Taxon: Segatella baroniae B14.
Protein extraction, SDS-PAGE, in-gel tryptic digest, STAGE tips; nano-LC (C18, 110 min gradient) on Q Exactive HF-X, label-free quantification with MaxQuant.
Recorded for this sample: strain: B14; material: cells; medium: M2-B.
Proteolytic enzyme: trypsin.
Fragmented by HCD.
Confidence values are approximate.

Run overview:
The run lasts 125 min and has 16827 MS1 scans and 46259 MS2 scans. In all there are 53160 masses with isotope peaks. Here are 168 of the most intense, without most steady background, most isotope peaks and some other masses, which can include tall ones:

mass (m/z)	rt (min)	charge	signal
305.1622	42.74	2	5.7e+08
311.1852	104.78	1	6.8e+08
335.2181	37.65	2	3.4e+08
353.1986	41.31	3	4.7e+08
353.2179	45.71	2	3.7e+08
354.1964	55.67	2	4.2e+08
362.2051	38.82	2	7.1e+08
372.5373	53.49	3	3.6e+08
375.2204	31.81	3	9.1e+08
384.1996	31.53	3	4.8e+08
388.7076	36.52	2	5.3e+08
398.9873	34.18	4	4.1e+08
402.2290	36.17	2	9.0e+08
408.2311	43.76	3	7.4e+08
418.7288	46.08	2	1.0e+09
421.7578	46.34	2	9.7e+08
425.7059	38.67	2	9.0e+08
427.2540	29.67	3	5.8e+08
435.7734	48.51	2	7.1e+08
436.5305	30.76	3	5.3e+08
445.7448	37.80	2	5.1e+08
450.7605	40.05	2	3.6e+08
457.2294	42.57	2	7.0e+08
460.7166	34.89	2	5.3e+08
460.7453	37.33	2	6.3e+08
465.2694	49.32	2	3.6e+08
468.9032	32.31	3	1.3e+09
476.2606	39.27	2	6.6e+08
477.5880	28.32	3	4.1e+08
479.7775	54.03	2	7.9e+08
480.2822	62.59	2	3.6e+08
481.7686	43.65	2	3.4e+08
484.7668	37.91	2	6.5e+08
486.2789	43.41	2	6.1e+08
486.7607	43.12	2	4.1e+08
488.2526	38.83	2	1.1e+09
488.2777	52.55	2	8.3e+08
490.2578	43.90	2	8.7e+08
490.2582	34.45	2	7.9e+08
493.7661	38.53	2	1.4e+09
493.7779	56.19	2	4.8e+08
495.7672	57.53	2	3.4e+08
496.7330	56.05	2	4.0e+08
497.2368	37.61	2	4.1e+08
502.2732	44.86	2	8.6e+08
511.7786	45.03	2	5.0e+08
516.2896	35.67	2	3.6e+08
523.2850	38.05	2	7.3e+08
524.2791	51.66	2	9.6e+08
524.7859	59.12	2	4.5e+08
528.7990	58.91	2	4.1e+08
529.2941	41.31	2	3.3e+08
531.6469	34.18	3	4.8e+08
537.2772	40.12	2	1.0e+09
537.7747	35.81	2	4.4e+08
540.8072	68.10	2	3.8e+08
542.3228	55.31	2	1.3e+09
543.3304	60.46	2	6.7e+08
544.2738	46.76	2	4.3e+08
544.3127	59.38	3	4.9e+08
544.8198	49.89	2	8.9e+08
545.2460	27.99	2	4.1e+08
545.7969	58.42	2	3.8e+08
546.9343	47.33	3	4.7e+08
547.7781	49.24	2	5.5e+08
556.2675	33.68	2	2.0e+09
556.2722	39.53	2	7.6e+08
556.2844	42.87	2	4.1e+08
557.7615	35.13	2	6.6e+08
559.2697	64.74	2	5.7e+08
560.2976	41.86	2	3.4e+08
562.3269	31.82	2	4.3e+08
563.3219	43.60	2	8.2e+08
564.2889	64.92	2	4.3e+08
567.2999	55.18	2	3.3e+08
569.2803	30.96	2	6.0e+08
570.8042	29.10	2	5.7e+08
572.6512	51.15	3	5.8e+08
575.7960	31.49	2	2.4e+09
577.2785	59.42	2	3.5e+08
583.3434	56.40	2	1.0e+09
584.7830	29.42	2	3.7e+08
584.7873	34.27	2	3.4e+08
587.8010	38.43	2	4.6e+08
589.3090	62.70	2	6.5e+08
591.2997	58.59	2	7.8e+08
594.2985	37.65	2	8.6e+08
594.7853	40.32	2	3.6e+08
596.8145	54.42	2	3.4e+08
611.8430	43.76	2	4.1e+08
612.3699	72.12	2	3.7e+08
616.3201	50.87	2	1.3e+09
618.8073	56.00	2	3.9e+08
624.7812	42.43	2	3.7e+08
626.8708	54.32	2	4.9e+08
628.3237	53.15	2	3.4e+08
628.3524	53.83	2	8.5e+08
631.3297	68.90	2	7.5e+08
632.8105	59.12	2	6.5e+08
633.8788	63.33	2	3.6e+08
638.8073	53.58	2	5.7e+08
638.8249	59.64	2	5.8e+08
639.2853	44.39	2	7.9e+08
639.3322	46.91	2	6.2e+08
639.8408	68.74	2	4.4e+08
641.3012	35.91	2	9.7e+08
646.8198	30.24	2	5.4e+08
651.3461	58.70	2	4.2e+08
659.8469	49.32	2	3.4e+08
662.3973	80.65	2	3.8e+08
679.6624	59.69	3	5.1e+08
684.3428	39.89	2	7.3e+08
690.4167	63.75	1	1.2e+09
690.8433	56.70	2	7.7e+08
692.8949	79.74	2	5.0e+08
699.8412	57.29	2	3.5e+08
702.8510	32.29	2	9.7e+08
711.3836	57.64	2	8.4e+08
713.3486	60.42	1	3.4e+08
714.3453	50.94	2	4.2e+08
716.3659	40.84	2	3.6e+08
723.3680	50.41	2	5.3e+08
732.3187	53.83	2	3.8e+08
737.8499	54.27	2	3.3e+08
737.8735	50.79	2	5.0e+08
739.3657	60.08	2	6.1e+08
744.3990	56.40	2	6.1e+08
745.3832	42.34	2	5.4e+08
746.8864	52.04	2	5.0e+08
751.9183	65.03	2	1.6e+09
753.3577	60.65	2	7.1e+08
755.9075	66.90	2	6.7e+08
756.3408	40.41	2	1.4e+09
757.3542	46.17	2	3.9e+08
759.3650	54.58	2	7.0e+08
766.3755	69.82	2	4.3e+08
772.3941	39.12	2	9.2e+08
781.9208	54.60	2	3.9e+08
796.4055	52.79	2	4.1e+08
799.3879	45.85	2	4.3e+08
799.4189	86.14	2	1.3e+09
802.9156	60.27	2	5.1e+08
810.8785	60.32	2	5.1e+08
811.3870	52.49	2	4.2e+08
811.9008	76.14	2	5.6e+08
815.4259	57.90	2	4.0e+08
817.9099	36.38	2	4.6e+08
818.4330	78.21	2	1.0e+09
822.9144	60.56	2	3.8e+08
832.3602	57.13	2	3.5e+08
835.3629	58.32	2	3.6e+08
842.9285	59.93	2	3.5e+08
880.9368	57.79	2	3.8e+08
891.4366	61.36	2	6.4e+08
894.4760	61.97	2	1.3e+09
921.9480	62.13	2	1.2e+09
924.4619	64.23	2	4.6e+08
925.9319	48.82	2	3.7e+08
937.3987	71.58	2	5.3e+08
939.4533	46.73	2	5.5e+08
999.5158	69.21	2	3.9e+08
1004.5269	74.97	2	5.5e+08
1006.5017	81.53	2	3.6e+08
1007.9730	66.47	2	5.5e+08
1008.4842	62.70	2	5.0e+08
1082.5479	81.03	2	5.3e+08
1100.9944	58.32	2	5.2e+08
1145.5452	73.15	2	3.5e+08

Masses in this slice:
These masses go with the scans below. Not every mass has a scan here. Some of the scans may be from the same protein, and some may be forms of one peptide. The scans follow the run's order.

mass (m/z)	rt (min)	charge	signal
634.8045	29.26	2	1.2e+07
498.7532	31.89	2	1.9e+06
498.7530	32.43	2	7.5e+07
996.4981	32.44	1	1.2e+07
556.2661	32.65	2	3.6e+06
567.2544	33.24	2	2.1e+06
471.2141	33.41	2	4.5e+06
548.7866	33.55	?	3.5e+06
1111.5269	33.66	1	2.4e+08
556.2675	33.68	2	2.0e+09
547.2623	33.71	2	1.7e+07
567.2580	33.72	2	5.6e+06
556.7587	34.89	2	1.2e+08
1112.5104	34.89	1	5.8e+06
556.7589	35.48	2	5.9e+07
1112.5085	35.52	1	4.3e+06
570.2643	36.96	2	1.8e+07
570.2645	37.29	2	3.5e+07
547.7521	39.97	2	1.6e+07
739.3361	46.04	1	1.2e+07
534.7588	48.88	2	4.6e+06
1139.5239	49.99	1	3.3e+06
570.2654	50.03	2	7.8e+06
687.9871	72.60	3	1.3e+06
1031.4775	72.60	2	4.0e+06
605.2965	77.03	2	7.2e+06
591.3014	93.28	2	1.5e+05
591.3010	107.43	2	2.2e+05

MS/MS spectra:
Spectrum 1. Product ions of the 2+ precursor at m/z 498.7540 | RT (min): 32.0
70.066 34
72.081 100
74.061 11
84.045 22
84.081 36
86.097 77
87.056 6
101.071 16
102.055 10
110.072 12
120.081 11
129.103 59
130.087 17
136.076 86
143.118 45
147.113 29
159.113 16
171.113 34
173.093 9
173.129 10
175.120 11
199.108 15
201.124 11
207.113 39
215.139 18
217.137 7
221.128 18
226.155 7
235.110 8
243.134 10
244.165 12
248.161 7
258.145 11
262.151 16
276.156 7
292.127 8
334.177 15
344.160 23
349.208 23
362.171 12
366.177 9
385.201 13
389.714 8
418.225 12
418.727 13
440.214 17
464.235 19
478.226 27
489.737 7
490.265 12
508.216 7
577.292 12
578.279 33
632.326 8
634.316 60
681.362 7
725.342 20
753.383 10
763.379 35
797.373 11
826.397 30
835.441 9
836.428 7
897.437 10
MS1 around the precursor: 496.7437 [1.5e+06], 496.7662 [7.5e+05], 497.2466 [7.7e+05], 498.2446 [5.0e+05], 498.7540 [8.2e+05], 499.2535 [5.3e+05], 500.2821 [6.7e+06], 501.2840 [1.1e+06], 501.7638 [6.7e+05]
Putative peptide: VATFNDTTK [99%]
Fragment assignments: 72.081: imm(V), 74.061: imm(T), 84.081: imm(K-17), 87.056: imm(N), 120.081: imm(F), 129.103: y1-18, 130.087: y1-17, 143.118: a2, 147.113: y1, 171.113: b2, 244.165: a3, 248.161: y2, 349.208: y3, 440.214: y8-18(2+), 464.235: y4, 578.279: y5, 725.342: y6, 826.397: y7, 897.437: y8

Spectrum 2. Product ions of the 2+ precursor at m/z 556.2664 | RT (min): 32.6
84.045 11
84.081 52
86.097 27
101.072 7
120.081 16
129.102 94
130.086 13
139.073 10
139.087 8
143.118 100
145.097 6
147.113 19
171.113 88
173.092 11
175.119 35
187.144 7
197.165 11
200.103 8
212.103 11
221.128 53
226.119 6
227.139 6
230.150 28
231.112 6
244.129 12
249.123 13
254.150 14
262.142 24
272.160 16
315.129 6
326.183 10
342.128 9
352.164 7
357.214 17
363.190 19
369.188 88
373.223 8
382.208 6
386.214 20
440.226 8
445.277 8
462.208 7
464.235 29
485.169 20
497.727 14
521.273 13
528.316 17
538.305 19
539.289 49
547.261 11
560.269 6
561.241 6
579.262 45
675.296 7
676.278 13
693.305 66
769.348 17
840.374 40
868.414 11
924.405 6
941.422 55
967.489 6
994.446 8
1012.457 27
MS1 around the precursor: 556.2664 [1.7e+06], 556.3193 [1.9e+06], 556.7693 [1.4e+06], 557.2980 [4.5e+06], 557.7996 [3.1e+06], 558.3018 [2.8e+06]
Compared with scan 1, this peptide measures about 115.02 Da heavier. Shared peaks include scan 1's b2. Shifted by that mass: scan 1's y1 to 262.142 (y2 here), y2 to 363.190 (y3 here), y3 to 464.235 (y4 here), y4 to 579.262 (y5 here), y5 to 693.305 (y6 here).
Putative peptide: VATFNDTTKD [99%]
Fragment assignments: 84.081: imm(K-17), 120.081: imm(F), 143.118: a2, 145.097: int AT-28, 171.113: b2, 173.092: int AT, 221.128: int TF-28, 230.150: int TK, 231.112: int TF-18, 244.129: y2-18, 249.123: int TF, 254.150: b3-18, 262.142: y2, 272.160: b3, 363.190: y3, 462.208: y8-18(2+), 464.235: y4, 497.727: y9-18(2+), 547.261: precursor-18(2+), 579.262: y5, 675.296: y6-18, 676.278: y6-17, 693.305: y6, 840.374: y7, 941.422: y8, 994.446: y9-18, 1012.457: y9

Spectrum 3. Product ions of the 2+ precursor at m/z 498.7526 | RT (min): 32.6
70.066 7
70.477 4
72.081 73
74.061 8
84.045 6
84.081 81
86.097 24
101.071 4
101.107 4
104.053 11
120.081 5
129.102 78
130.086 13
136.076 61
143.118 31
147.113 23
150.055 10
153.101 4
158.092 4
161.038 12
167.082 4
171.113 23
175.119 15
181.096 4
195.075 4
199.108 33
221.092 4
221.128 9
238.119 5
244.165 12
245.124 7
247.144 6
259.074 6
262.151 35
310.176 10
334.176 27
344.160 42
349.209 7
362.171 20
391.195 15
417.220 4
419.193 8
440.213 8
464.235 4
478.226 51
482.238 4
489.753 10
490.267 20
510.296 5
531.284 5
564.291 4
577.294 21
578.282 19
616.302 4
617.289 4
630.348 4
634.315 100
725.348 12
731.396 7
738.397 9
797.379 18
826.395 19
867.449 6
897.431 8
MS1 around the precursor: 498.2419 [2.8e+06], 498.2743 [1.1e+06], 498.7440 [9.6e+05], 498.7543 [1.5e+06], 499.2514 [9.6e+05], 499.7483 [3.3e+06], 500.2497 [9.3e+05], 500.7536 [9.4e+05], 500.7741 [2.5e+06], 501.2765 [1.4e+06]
The same precursor as scan 1. Shared peaks include scan 1's b2, y1, y3, y4, y5, y6, y7 and y8.
Putative peptide: VATFNDTTK [99%]
Fragment assignments: 72.081: imm(V), 74.061: imm(T), 84.081: imm(K-17), 101.107: imm(K), 120.081: imm(F), 129.102: y1-18, 130.086: y1-17, 143.118: a2, 147.113: y1, 153.101: b2-18, 171.113: b2, 244.165: a3, 349.209: y3, 440.213: y8-18(2+), 464.235: y4, 489.753: precursor-18(2+), 578.282: y5, 725.348: y6, 826.395: y7, 897.431: y8

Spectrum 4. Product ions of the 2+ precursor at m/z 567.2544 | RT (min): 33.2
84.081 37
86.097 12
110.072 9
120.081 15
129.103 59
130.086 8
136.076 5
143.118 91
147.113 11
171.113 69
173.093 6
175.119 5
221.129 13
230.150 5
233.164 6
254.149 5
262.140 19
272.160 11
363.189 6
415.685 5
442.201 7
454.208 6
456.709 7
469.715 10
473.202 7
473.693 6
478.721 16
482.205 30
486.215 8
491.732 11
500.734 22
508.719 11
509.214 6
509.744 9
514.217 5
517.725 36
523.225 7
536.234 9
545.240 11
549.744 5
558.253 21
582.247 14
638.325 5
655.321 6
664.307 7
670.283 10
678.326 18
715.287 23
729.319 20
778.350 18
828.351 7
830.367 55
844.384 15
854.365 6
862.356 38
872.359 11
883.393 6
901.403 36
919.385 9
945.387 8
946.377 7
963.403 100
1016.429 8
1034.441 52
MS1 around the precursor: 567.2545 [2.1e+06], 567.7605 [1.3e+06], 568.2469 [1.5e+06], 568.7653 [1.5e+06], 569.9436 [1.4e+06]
Against scan 2, this peptide measures about 21.98 Da heavier. Shared peaks include that scan's b2, b3, y2 and y3. Moved by the same mass: that scan's y6 to 715.287, y7 to 862.356, y8 to 963.403, y9 to 1034.441.
Putative peptide: VATFNDTTKD with a sodium ion in place of a proton (+21.982 Da) (unlocalised) [90%]
Fragment assignments: 84.081: imm(K-17), 120.081: imm(F), 143.118: a2, 171.113: b2, 173.093: int AT, 230.150: int TK, 254.149: b3-18, 262.140: y2, 272.160: b3, 363.189: y3, 473.202: y8-18(2+), 473.693: y8-17(2+), 482.205: y8(2+), 491.732: b9-18(2+), 500.734: b9(2+), 508.719: y9-18(2+), 509.214: y9-17(2+), 517.725: y9(2+), 558.253: precursor-18(2+), 670.283: b6, 715.287: y6, 854.365: b8-18, 862.356: y7, 945.387: y8-18, 946.377: y8-17, 963.403: y8, 1016.429: y9-18, 1034.441: y9

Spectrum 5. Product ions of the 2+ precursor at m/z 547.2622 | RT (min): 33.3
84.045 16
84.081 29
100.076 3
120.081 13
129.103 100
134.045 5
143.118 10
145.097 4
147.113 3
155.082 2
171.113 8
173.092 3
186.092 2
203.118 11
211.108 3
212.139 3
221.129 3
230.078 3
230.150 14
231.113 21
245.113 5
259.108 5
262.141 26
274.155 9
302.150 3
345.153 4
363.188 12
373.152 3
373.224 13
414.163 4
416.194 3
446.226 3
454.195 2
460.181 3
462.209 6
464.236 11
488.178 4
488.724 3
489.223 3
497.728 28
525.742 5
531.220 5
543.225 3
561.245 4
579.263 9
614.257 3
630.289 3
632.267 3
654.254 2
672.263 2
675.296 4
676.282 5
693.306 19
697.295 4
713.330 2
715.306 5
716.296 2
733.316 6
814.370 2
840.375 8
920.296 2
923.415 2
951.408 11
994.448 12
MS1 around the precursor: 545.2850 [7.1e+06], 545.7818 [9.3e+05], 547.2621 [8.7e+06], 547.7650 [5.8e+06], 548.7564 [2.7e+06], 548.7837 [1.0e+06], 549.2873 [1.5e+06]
Compared with scan 2, the neutral mass is about 18.01 Da lighter. Recurring here: scan 2's b2, y2, y3, y4, y5, y6 and y7. Moved by the same mass: that scan's y8 to 923.415, y9 to 994.448.
Putative peptide: VAT[Dehydrated]FNDTTKD [90%]
Fragment assignments: 84.081: imm(K-17), 120.081: imm(F), 134.045: y1, 143.118: a2, 171.113: b2, 245.113: y2-17, 262.141: y2, 302.150: int AT[Dehydrated]F, 363.188: y3, 416.194: int AT[Dehydrated]FN, 446.226: y4-18, 460.181: int T[Dehydrated]FND, 462.209: y8(2+), 464.236: y4, 488.724: y9-18(2+), 489.223: y9-18(2+) isotope, 497.728: y9(2+), 579.263: y5, 630.289: b6, 675.296: y6-18, 676.282: y6-17, 693.306: y6, 713.330: b7-18, 814.370: b8-18, 840.375: y7, 923.415: y8, 994.448: y9

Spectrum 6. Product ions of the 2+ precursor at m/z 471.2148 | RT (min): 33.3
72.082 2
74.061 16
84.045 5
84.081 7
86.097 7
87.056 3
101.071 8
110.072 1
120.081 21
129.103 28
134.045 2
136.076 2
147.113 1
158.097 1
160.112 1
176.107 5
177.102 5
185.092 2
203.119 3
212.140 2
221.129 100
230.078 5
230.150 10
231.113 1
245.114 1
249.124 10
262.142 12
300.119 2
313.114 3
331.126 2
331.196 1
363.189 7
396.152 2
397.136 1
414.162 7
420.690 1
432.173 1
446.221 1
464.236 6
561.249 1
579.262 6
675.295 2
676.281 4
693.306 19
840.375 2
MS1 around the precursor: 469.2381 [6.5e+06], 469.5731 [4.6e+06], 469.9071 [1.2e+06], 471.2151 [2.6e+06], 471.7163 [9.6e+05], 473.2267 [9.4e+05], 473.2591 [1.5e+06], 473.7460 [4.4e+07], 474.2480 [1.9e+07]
Against scan 2, the neutral mass is about 170.10 Da lighter. Recurring here: that scan's y2, y3, y4, y5, y6 and y7.
Putative peptide: TFNDTTKD [99%]
Fragment assignments: 74.061: a1, 84.081: imm(K-17), 87.056: imm(N), 120.081: imm(F), 134.045: y1, 212.140: int TK-18, 221.129: a2, 230.078: int ND, 230.150: int TK, 231.113: b2-18, 245.114: y2-17, 249.124: b2, 262.142: y2, 313.114: int NDT-18, 331.126: int NDT, 331.196: int TTK, 363.189: y3, 420.690: y7(2+), 432.173: int NDTT, 446.221: y4-18, 464.236: y4, 561.249: y5-18, 579.262: y5, 675.295: y6-18, 676.281: y6-17, 693.306: y6, 840.375: y7

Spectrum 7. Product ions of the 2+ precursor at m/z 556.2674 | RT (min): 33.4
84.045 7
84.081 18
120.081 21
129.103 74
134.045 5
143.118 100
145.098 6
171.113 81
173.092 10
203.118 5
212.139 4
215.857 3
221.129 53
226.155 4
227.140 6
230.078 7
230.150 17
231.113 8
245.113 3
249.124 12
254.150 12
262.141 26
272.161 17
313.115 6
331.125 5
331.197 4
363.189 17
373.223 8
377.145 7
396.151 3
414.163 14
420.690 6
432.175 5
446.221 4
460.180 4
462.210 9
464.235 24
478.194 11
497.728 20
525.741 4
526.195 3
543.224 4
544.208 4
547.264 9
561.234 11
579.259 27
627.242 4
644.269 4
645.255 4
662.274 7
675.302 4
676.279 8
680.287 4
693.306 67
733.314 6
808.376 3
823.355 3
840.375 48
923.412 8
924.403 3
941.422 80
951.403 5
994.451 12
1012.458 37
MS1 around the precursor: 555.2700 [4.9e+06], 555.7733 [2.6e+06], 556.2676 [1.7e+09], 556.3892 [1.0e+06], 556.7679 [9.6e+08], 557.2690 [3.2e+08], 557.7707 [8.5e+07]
The same precursor as scan 2. Shared peaks include scan 2's y2, y3, y4, y5, y6, y7, y8 and y9.
Putative peptide: VATFNDTTKD [99%]
Fragment assignments: 84.081: imm(K-17), 120.081: imm(F), 134.045: y1, 143.118: a2, 145.098: int AT-28, 171.113: b2, 173.092: int AT, 212.139: int TK-18, 221.129: int TF-28, 230.078: int ND, 230.150: int TK, 231.113: int TF-18, 245.113: y2-17, 249.124: int TF, 254.150: b3-18, 262.141: y2, 272.161: b3, 313.115: int NDT-18, 331.125: int NDT, 331.197: int TTK, 363.189: y3, 377.145: int FND, 420.690: y7(2+), 432.175: int NDTT, 446.221: y4-18, 462.210: y8-18(2+), 464.235: y4, 478.194: int TFND, 497.728: y9-18(2+), 547.264: precursor-18(2+), 579.259: y5, 676.279: y6-17, 693.306: y6, 823.355: y7-17, 840.375: y7, 923.412: y8-18, 924.403: y8-17, 941.422: y8, 994.451: y9-18, 1012.458: y9

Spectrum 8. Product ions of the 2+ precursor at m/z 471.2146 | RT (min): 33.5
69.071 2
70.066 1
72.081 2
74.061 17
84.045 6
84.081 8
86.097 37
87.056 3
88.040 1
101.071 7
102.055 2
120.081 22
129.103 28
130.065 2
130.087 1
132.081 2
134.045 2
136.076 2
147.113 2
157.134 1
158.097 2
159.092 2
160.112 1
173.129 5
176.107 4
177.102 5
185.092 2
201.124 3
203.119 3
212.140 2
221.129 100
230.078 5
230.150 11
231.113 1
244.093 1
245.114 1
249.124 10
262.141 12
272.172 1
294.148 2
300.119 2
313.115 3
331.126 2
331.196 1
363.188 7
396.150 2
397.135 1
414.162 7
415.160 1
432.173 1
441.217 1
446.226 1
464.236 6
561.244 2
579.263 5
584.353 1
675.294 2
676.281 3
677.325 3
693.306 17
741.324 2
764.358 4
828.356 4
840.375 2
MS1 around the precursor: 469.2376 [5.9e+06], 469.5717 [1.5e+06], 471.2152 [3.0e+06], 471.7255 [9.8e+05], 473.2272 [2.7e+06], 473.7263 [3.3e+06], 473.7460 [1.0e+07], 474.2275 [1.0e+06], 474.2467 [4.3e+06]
Same precursor as scan 6 and at about the same time. Recurring here: scan 6's b2, y1, y2, y3, y4, y5, y6 and y7.
Putative peptide: TFNDTTKD [99%]
Fragment assignments: 74.061: a1, 84.081: imm(K-17), 87.056: imm(N), 88.040: imm(D), 120.081: imm(F), 134.045: y1, 212.140: int TK-18, 221.129: a2, 230.078: int ND, 230.150: int TK, 231.113: b2-18, 245.114: y2-17, 249.124: b2, 262.141: y2, 313.115: int NDT-18, 331.126: int NDT, 331.196: int TTK, 363.188: y3, 432.173: int NDTT, 446.226: y4-18, 464.236: y4, 579.263: y5, 675.294: y6-18, 676.281: y6-17, 693.306: y6, 840.375: y7

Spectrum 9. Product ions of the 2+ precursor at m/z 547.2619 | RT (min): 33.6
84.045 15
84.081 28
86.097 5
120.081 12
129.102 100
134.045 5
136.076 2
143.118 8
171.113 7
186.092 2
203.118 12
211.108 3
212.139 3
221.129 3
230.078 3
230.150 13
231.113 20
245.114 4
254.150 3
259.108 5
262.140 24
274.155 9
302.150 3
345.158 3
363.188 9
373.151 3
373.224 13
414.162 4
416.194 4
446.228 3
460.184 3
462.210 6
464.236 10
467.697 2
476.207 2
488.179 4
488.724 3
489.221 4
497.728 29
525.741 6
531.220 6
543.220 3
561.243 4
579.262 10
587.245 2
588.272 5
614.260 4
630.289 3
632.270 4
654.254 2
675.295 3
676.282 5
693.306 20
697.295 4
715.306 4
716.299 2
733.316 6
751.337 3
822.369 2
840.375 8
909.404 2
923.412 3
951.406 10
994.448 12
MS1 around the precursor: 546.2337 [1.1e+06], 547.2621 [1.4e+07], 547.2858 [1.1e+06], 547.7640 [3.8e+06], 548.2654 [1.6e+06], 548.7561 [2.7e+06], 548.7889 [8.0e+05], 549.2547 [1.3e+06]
The same precursor as scan 5 and at about the same time. Recurring here: that scan's y4, y5, y6, y7, y8, y8(2+), y9 and y9(2+).
Putative peptide: VAT[Dehydrated]FNDTTKD [90%]
Fragment assignments: 84.081: imm(K-17), 120.081: imm(F), 134.045: y1, 143.118: a2, 171.113: b2, 245.114: y2-17, 254.150: b3, 262.140: y2, 302.150: int AT[Dehydrated]F, 345.158: int T[Dehydrated]FN, 363.188: y3, 416.194: int AT[Dehydrated]FN, 446.228: y4-18, 460.184: int T[Dehydrated]FND, 462.210: y8(2+), 464.236: y4, 488.724: y9-18(2+), 489.221: y9-18(2+) isotope, 497.728: y9(2+), 579.262: y5, 630.289: b6, 675.295: y6-18, 676.282: y6-17, 693.306: y6, 822.369: y7-18, 840.375: y7, 923.412: y8, 994.448: y9

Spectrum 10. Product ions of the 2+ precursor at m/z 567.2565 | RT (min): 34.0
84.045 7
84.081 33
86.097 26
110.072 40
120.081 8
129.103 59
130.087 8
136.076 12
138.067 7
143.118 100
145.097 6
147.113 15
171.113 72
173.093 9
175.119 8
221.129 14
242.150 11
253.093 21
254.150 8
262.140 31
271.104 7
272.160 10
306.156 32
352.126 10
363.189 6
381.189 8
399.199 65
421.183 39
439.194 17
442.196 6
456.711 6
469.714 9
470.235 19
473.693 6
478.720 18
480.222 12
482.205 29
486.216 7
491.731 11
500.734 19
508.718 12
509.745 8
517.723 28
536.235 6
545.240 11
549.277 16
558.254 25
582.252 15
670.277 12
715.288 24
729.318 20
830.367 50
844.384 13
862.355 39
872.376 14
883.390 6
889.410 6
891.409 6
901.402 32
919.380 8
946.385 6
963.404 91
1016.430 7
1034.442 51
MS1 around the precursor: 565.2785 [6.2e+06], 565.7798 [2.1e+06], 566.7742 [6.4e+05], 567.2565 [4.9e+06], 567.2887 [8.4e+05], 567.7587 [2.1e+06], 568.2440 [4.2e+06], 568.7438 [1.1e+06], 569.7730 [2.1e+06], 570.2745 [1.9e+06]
The same precursor as scan 4. Shared peaks include scan 4's y2, y3, y6, y7, y8, y8(2+), y9 and y9(2+).
Putative peptide: VATFNDTTKD, carrying a sodium ion in place of a proton (+21.982 Da) at an undetermined site [90%]
Fragment assignments: 84.081: imm(K-17), 120.081: imm(F), 143.118: a2, 145.097: int AT-28, 171.113: b2, 173.093: int AT, 254.150: b3-18, 262.140: y2, 272.160: b3, 363.189: y3, 473.693: y8-17(2+), 482.205: y8(2+), 491.731: b9-18(2+), 500.734: b9(2+), 508.718: y9-18(2+), 517.723: y9(2+), 558.254: precursor-18(2+), 670.277: b6, 715.288: y6, 844.384: a8, 862.355: y7, 872.376: b8, 946.385: y8-17, 963.404: y8, 1016.430: y9-18, 1034.442: y9

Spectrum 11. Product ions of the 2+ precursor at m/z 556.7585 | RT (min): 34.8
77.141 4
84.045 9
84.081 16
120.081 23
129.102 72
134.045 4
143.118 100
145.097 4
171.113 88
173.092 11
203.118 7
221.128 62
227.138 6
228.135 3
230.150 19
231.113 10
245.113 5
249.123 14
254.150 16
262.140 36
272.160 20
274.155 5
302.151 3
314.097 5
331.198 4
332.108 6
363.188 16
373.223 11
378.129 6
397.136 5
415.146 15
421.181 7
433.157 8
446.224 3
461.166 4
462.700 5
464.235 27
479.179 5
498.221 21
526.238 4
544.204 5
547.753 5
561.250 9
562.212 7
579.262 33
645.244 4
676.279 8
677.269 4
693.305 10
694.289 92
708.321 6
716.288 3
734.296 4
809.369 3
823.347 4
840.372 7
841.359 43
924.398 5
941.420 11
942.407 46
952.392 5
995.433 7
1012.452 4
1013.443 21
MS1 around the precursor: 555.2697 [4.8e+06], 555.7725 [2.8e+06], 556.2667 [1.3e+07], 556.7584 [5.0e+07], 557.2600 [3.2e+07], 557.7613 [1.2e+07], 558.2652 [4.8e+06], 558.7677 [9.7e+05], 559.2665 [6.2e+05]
Against scan 7, this peptide measures about 0.98 Da heavier. Shared peaks include scan 7's b2, b3, y1, y2, y3, y4 and y5. Moved by the same mass, divided by the ion's charge: that scan's y6 to 694.289, y7 to 841.359, y7(2+) to 421.181, y8 to 942.407, y9 to 1013.443.
Putative peptide: VATFN[Deamidated]DTTKD [99%]
Fragment assignments: 84.081: imm(K-17), 120.081: imm(F), 134.045: y1, 143.118: a2, 145.097: int AT-28, 171.113: b2, 173.092: int AT, 221.128: int TF-28, 230.150: int TK, 231.113: int TF-18, 245.113: y2-17, 249.123: int TF, 254.150: b3-18, 262.140: y2, 272.160: b3, 314.097: int N[Deamidated]DT-18, 331.198: int TTK, 332.108: int N[Deamidated]DT, 363.188: y3, 378.129: int FN[Deamidated]D, 421.181: y7(2+), 433.157: int N[Deamidated]DTT, 446.224: y4-18, 462.700: y8-18(2+), 464.235: y4, 479.179: int TFN[Deamidated]D, 498.221: y9-18(2+), 547.753: precursor-18(2+), 561.250: y5-18, 579.262: y5, 676.279: y6-18, 677.269: y6-17, 694.289: y6, 823.347: y7-18, 841.359: y7, 924.398: y8-18, 942.407: y8, 995.433: y9-18, 1013.443: y9

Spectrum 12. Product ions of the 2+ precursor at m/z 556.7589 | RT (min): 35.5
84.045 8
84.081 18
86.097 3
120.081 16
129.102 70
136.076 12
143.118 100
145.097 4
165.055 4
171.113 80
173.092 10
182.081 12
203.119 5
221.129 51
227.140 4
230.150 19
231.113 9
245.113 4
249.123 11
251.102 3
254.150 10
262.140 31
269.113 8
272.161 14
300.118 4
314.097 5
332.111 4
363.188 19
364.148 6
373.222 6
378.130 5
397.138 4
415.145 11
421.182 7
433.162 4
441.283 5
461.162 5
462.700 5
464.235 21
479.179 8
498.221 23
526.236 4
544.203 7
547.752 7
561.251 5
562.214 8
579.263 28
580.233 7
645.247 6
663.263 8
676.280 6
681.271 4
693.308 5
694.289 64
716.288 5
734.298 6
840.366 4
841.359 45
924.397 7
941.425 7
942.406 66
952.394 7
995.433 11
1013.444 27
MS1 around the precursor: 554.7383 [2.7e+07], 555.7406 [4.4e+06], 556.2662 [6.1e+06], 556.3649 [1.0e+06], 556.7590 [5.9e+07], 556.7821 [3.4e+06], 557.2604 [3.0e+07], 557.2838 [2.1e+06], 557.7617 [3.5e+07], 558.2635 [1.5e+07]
Same precursor as scan 11. Recurring here: that scan's y3, y4, y5, y6, y7, y7(2+), y8 and y9.
Putative peptide: VATFN[Deamidated]DTTKD [99%]
Fragment assignments: 84.081: imm(K-17), 120.081: imm(F), 143.118: a2, 145.097: int AT-28, 171.113: b2, 173.092: int AT, 221.129: int TF-28, 230.150: int TK, 231.113: int TF-18, 245.113: y2-17, 249.123: int TF, 254.150: b3-18, 262.140: y2, 272.161: b3, 314.097: int N[Deamidated]DT-18, 332.111: int N[Deamidated]DT, 363.188: y3, 364.148: int TFN[Deamidated], 378.130: int FN[Deamidated]D, 421.182: y7(2+), 462.700: y8-18(2+), 464.235: y4, 479.179: int TFN[Deamidated]D, 498.221: y9-18(2+), 547.752: precursor-18(2+), 561.251: y5-18, 579.263: y5, 676.280: y6-18, 694.289: y6, 841.359: y7, 924.397: y8-18, 942.406: y8, 995.433: y9-18, 1013.444: y9

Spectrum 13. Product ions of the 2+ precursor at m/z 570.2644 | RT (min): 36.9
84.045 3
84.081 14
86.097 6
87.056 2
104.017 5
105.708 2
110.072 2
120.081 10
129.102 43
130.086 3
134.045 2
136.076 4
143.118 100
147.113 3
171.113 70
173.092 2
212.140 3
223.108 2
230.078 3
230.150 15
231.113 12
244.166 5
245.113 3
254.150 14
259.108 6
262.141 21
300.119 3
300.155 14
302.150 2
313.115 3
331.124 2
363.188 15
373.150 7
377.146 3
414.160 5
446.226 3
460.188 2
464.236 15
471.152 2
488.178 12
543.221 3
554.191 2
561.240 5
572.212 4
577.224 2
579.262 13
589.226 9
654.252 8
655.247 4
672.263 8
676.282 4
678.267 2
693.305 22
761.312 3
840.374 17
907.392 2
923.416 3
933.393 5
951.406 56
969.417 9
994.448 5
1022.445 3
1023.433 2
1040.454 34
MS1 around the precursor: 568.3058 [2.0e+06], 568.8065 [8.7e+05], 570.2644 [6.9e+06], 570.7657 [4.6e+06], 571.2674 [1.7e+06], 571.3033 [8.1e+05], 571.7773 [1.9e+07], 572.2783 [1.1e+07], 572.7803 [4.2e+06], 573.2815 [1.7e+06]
Relative to scan 7, this peptide measures about 27.99 Da heavier. Shared peaks include scan 7's b2, y1, y2, y3, y4, y5, y6 and y7. Shifted by that mass: that scan's b3 to 300.155, y8 to 969.417, y9 to 1040.454.
Putative peptide: VAT[Formyl]FNDTTKD [90%]
Fragment assignments: 84.081: imm(K-17), 87.056: imm(N), 120.081: imm(F), 134.045: y1, 143.118: a2, 171.113: b2, 212.140: int TK-18, 230.078: int ND, 230.150: int TK, 245.113: y2-17, 262.141: y2, 300.155: b3, 313.115: int NDT-18, 331.124: int NDT, 363.188: y3, 377.146: int FND, 446.226: y4-18, 464.236: y4, 579.262: y5, 693.305: y6, 840.374: y7, 951.406: y8-18, 969.417: y8, 1022.445: y9-18, 1023.433: y9-17, 1040.454: y9

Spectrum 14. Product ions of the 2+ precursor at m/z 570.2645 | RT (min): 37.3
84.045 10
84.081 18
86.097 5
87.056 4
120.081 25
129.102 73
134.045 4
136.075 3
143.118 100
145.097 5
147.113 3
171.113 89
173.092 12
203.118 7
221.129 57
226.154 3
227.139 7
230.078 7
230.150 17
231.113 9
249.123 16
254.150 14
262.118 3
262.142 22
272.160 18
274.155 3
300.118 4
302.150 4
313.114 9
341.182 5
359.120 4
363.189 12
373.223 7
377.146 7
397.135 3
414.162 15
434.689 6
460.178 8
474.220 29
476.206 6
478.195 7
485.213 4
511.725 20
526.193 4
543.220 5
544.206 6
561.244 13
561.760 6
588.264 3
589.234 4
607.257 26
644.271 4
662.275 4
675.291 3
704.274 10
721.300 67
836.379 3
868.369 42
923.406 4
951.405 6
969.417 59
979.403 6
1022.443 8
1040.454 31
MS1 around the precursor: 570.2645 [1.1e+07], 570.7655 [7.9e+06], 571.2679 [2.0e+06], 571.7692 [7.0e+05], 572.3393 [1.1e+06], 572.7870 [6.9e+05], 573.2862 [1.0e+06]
The same precursor as scan 13 and at about the same time. A modification may sit on another residue here, which would move the fragments between the two sites. Recurring here: that scan's b2, y1, y2, y3, y8 and y9.
Putative peptide: VATFNDT[Formyl]TKD [85%]
Fragment assignments: 84.081: imm(K-17), 87.056: imm(N), 120.081: imm(F), 134.045: y1, 143.118: a2, 145.097: int AT-28, 171.113: b2, 173.092: int AT, 221.129: int TF-28, 230.078: int ND, 230.150: int TK, 231.113: int TF-18, 249.123: int TF, 254.150: b3-18, 262.118: int FN, 262.142: y2, 272.160: b3, 359.120: int NDT[Formyl], 363.189: y3, 377.146: int FND, 434.689: y7(2+), 474.220: y4-18, 476.206: y8-18(2+), 478.195: int TFND, 485.213: y8(2+), 511.725: y9-18(2+), 607.257: y5, 704.274: y6-17, 721.300: y6, 868.369: y7, 951.405: y8-18, 969.417: y8, 1022.443: y9-18, 1040.454: y9

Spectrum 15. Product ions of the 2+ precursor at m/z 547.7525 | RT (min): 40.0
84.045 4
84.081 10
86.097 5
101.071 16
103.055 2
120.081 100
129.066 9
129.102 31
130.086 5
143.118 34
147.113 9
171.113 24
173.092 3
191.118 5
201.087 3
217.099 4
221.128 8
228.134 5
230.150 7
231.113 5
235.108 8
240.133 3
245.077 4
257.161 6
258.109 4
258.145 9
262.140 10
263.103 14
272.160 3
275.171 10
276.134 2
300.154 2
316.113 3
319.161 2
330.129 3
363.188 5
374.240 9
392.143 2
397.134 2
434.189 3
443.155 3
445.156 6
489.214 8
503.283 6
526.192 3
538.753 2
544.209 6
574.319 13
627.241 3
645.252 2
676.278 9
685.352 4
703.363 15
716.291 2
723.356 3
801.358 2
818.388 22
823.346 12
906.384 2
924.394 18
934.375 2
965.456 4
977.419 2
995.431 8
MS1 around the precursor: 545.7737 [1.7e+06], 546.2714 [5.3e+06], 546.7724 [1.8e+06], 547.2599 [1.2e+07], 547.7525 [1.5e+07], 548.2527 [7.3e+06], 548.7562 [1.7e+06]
Relative to scan 2, the neutral mass is about 17.03 Da lighter. Recurring here: scan 2's b2, b3, y2 and y3. Shifted by that mass: that scan's y6 to 676.278, y7 to 823.346, y8 to 924.394, y9 to 995.431.
Putative peptide: VATFN[Ammonia-loss]DTTKD [70%]
Fragment assignments: 84.081: imm(K-17), 120.081: imm(F), 143.118: a2, 171.113: b2, 173.092: int AT, 230.150: int TK, 262.140: y2, 272.160: b3, 330.129: y6-17(2+), 363.188: y3, 489.214: y9-18(2+), 538.753: precursor-18(2+), 676.278: y6, 823.346: y7, 906.384: y8-18, 924.394: y8, 977.419: y9-18, 995.431: y9

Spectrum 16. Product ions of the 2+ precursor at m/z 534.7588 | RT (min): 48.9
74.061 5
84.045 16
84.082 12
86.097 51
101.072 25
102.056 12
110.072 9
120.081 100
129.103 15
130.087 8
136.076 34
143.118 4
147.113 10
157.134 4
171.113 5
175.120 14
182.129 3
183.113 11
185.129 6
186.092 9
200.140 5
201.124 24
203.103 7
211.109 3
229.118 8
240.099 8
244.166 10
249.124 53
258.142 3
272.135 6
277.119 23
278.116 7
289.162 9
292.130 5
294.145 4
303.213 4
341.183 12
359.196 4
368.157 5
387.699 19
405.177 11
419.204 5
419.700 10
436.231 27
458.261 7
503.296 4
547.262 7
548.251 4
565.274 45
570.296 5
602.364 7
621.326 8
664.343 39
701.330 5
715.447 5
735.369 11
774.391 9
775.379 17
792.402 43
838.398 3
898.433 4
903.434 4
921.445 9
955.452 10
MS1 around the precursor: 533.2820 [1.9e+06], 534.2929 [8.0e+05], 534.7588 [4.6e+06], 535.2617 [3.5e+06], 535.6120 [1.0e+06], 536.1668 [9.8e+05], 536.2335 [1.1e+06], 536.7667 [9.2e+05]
Putative peptide: FEQVEFNR [99%]
Fragment assignments: 84.045: imm(E-18), 101.072: imm(Q), 102.056: imm(E), 120.081: imm(F), 175.120: y1, 201.124: int VE-28, 211.109: int VE-18, 229.118: int VE, 249.124: a2, 272.135: y2-17, 277.119: b2, 289.162: y2, 387.699: y6-18(2+), 405.177: b3, 419.204: y3-17, 436.231: y3, 547.262: y4-18, 548.251: y4-17, 565.274: y4, 664.343: y5, 774.391: y6-18, 775.379: y6-17, 792.402: y6, 903.434: y7-18, 921.445: y7

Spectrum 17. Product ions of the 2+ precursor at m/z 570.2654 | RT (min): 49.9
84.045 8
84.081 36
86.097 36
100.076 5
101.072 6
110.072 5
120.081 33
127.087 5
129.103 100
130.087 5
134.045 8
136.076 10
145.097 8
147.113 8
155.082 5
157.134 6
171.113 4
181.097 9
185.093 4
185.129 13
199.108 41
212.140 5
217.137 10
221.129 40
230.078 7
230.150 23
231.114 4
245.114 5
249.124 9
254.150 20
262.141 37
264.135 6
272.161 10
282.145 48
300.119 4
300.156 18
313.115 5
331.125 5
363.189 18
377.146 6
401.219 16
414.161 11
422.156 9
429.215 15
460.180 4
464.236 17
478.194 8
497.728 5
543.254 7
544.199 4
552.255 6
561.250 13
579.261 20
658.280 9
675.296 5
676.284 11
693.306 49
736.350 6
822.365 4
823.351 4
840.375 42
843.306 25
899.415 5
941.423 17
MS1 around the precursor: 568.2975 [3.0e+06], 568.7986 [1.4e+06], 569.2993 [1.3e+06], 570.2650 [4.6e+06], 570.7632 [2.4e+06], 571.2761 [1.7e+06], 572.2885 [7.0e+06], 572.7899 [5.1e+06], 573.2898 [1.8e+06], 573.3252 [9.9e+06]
The same precursor as scan 14, but 13 min later. A modification may sit on another residue here, which would move the fragments between the two sites. The peaks in common include that scan's y1, y2 and y3.
Putative peptide: [Formyl]-VATFNDTTKD [90%]
Fragment assignments: 84.081: imm(K-17), 100.076: a1, 120.081: imm(F), 134.045: y1, 171.113: a2, 181.097: b2-18, 199.108: b2, 212.140: int TK-18, 221.129: int TF-28, 230.078: int ND, 230.150: int TK, 231.114: int TF-18, 245.114: y2-17, 249.124: int TF, 262.141: y2, 272.161: a3, 282.145: b3-18, 300.156: b3, 313.115: int NDT-18, 331.125: int NDT, 363.189: y3, 377.146: int FND, 429.215: b4-18, 464.236: y4, 478.194: int TFND, 497.728: y9-18(2+), 543.254: b5-18, 579.261: y5, 658.280: b6-18, 675.296: y6-18, 693.306: y6, 822.365: y7-18, 823.351: y7-17, 840.375: y7, 941.423: y8

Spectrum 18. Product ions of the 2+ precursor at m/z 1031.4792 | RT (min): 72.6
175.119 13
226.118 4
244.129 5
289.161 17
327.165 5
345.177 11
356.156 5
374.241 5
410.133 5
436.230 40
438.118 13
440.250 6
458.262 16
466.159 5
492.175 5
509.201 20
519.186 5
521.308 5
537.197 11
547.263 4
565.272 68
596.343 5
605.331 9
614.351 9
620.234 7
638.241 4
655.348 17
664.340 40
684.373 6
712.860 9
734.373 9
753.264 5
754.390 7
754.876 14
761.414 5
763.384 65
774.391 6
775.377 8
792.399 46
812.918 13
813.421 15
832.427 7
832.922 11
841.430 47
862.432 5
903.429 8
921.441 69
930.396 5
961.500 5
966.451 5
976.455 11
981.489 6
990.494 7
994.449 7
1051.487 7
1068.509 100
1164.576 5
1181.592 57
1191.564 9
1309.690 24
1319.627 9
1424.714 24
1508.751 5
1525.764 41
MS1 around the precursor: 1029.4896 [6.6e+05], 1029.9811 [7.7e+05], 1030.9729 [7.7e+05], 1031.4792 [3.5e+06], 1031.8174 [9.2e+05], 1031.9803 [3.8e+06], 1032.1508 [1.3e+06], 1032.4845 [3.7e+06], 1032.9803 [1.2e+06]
Relative to scan 16, this peptide measures about 993.44 Da heavier. Recurring here: scan 16's y1, y2, y3, y4, y5, y6 and y7.
Putative peptide: ATGC[Trioxidation]GVTDKLFEQVEFNR [85%]
Fragment assignments: 175.119: y1, 244.129: int DK, 289.161: y2, 327.165: int TDK-18, 345.177: int TDK, 436.230: y3, 458.262: int TDKL, 509.201: a6, 519.186: b6-18, 537.197: b6, 547.263: y4-18, 565.272: y4, 620.234: b7-18, 638.241: b7, 655.348: y10(2+), 664.340: y5, 712.860: y11(2+), 753.264: b8, 754.876: y12-17(2+), 763.384: y12(2+), 774.391: y6-18, 775.377: y6-17, 792.399: y6, 812.918: y13(2+), 813.421: y13(2+) isotope, 832.427: y14-18(2+), 832.922: y14-17(2+), 841.430: y14(2+), 903.429: y7-18, 921.441: y7, 966.451: a10, 994.449: b10, 1051.487: y8-17, 1068.509: y8, 1164.576: y9-17, 1181.592: y9, 1309.690: y10, 1424.714: y11, 1525.764: y12

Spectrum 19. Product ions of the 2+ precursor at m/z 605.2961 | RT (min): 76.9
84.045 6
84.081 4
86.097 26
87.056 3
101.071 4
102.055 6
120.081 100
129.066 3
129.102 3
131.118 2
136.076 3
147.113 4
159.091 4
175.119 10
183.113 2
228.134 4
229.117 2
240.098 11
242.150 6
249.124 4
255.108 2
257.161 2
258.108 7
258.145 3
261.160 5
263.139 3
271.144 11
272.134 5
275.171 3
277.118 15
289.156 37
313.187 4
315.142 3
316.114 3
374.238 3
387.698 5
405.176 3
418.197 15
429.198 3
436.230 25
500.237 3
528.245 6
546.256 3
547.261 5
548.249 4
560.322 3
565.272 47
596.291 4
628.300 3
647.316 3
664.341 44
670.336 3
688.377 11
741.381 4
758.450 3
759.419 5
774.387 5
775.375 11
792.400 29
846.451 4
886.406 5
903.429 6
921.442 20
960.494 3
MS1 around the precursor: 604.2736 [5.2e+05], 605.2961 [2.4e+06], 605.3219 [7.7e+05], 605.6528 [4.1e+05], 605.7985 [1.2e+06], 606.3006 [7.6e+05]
Against scan 16, this peptide measures about 141.07 Da heavier. Recurring here: scan 16's y1, y3, y4, y5 and y6. Shifted by that mass: scan 16's b2 to 418.197 (b3 here), b3 to 546.256 (b4 here).
Putative peptide: [Formyl]-LFEQVEFNR [90%]
Fragment assignments: 84.045: imm(E-18), 86.097: imm(L/I), 87.056: imm(N), 101.071: imm(Q), 102.055: imm(E), 120.081: imm(F), 175.119: y1, 228.134: int QV, 229.117: int VE, 240.098: int EQ-18, 249.124: int FE-28, 258.108: int EQ, 261.160: a2, 271.144: b2-18, 272.134: y2-17, 277.118: int FE, 289.156: b2, 387.698: y6-18(2+), 405.176: int FEQ, 418.197: b3, 436.230: y3, 528.245: b4-18, 546.256: b4, 547.261: y4-18, 548.249: y4-17, 565.272: y4, 596.291: precursor-18(2+), 628.300: b5-17, 647.316: y5-17, 664.341: y5, 774.387: y6-18, 775.375: y6-17, 792.400: y6, 903.429: b7-18, 921.442: b7

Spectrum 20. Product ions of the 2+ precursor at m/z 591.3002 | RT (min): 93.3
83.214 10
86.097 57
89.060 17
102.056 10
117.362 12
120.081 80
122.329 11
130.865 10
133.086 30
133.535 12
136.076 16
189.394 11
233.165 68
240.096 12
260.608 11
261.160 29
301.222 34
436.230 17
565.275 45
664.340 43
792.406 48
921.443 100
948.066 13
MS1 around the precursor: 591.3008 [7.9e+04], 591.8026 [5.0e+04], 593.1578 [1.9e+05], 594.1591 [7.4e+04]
Compared with scan 19, this peptide measures about 27.99 Da lighter. Recurring here: that scan's y3, y4, y5 and y6. Shifted by that mass: scan 19's b2 to 261.160.
Putative peptide: LFEQVEFNR [99%]
Fragment assignments: 86.097: imm(L/I), 102.056: imm(E), 120.081: imm(F), 233.165: a2, 261.160: b2, 436.230: y3, 565.275: y4, 664.340: y5, 792.406: y6, 921.443: y7

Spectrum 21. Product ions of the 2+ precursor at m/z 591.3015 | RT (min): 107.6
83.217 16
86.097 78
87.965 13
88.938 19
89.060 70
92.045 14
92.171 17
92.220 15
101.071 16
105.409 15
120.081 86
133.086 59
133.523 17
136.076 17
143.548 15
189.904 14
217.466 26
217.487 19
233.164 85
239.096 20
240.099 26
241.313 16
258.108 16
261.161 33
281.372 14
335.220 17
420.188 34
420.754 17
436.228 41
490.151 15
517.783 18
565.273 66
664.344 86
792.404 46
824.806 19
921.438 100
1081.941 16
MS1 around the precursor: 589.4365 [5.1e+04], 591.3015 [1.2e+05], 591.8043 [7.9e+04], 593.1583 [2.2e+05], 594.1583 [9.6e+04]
The same precursor as scan 20, but 14 min later. The peaks in common include that scan's b2, y3, y4, y5, y6 and y7.
Putative peptide: LFEQVEFNR [99%]
Fragment assignments: 86.097: imm(L/I), 101.071: imm(Q), 120.081: imm(F), 233.164: a2, 240.099: int EQ-18, 258.108: int EQ, 261.161: b2, 436.228: y3, 565.273: y4, 664.344: y5, 792.404: y6, 921.438: y7

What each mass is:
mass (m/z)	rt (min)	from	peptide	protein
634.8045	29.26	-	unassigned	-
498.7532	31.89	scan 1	VATFNDTTK	Putative immunoreactive 43 kDa antigen PG32 (D8DZE1)
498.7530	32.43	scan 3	VATFNDTTK	Putative immunoreactive 43 kDa antigen PG32 (D8DZE1)
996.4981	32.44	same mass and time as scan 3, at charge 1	VATFNDTTK	Putative immunoreactive 43 kDa antigen PG32 (D8DZE1)
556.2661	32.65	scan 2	VATFNDTTKD	Putative immunoreactive 43 kDa antigen PG32 (D8DZE1)
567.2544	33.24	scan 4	VATFNDTTKD, carrying a sodium ion in place of a proton (+21.982 Da) at an undetermined site	Putative immunoreactive 43 kDa antigen PG32 (D8DZE1)
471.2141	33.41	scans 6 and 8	TFNDTTKD	Putative immunoreactive 43 kDa antigen PG32 (D8DZE1)
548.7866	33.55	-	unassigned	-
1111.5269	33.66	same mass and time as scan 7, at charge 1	VATFNDTTKD	Putative immunoreactive 43 kDa antigen PG32 (D8DZE1)
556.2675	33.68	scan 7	VATFNDTTKD	Putative immunoreactive 43 kDa antigen PG32 (D8DZE1)
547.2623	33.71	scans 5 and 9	VAT[Dehydrated]FNDTTKD	Putative immunoreactive 43 kDa antigen PG32 (D8DZE1)
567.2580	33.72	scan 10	VATFNDTTKD with a sodium ion in place of a proton (+21.982 Da) (unlocalised)	Putative immunoreactive 43 kDa antigen PG32 (D8DZE1)
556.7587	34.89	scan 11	VATFN[Deamidated]DTTKD	Putative immunoreactive 43 kDa antigen PG32 (D8DZE1)
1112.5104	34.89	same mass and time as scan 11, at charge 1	VATFN[Deamidated]DTTKD	Putative immunoreactive 43 kDa antigen PG32 (D8DZE1)
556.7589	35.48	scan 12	VATFN[Deamidated]DTTKD	Putative immunoreactive 43 kDa antigen PG32 (D8DZE1)
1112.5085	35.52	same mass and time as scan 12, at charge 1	VATFN[Deamidated]DTTKD	Putative immunoreactive 43 kDa antigen PG32 (D8DZE1)
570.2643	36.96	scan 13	VAT[Formyl]FNDTTKD	Putative immunoreactive 43 kDa antigen PG32 (D8DZE1)
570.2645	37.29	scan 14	VATFNDT[Formyl]TKD	Putative immunoreactive 43 kDa antigen PG32 (D8DZE1)
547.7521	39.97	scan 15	VATFN[Ammonia-loss]DTTKD (uncertain)	Putative immunoreactive 43 kDa antigen PG32 (D8DZE1), if the peptide is right
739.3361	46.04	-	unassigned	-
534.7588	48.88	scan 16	FEQVEFNR	Putative immunoreactive 43 kDa antigen PG32 (D8DZE1)
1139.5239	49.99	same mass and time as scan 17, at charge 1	[Formyl]-VATFNDTTKD	Putative immunoreactive 43 kDa antigen PG32 (D8DZE1)
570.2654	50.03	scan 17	[Formyl]-VATFNDTTKD	Putative immunoreactive 43 kDa antigen PG32 (D8DZE1)
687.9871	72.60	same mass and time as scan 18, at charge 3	ATGC[Trioxidation]GVTDKLFEQVEFNR	Putative immunoreactive 43 kDa antigen PG32 (D8DZE1)
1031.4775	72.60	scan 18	ATGC[Trioxidation]GVTDKLFEQVEFNR	Putative immunoreactive 43 kDa antigen PG32 (D8DZE1)
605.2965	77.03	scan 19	[Formyl]-LFEQVEFNR	Putative immunoreactive 43 kDa antigen PG32 (D8DZE1)
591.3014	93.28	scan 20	LFEQVEFNR	Putative immunoreactive 43 kDa antigen PG32 (D8DZE1)
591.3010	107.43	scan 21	LFEQVEFNR	Putative immunoreactive 43 kDa antigen PG32 (D8DZE1)

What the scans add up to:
- Scans 1, 2, 3, 4, 5, 6, 7, 8, 9, 10, 11, 12, 13, 14, 16, 17, 18, 19, 20 and 21: 6 peptides of Putative immunoreactive 43 kDa antigen PG32 (PBR_2501, D8DZE1, Segatella baroniae). These scans cover residues 351-378 of its 378 residues. Scan 15 may belong here too.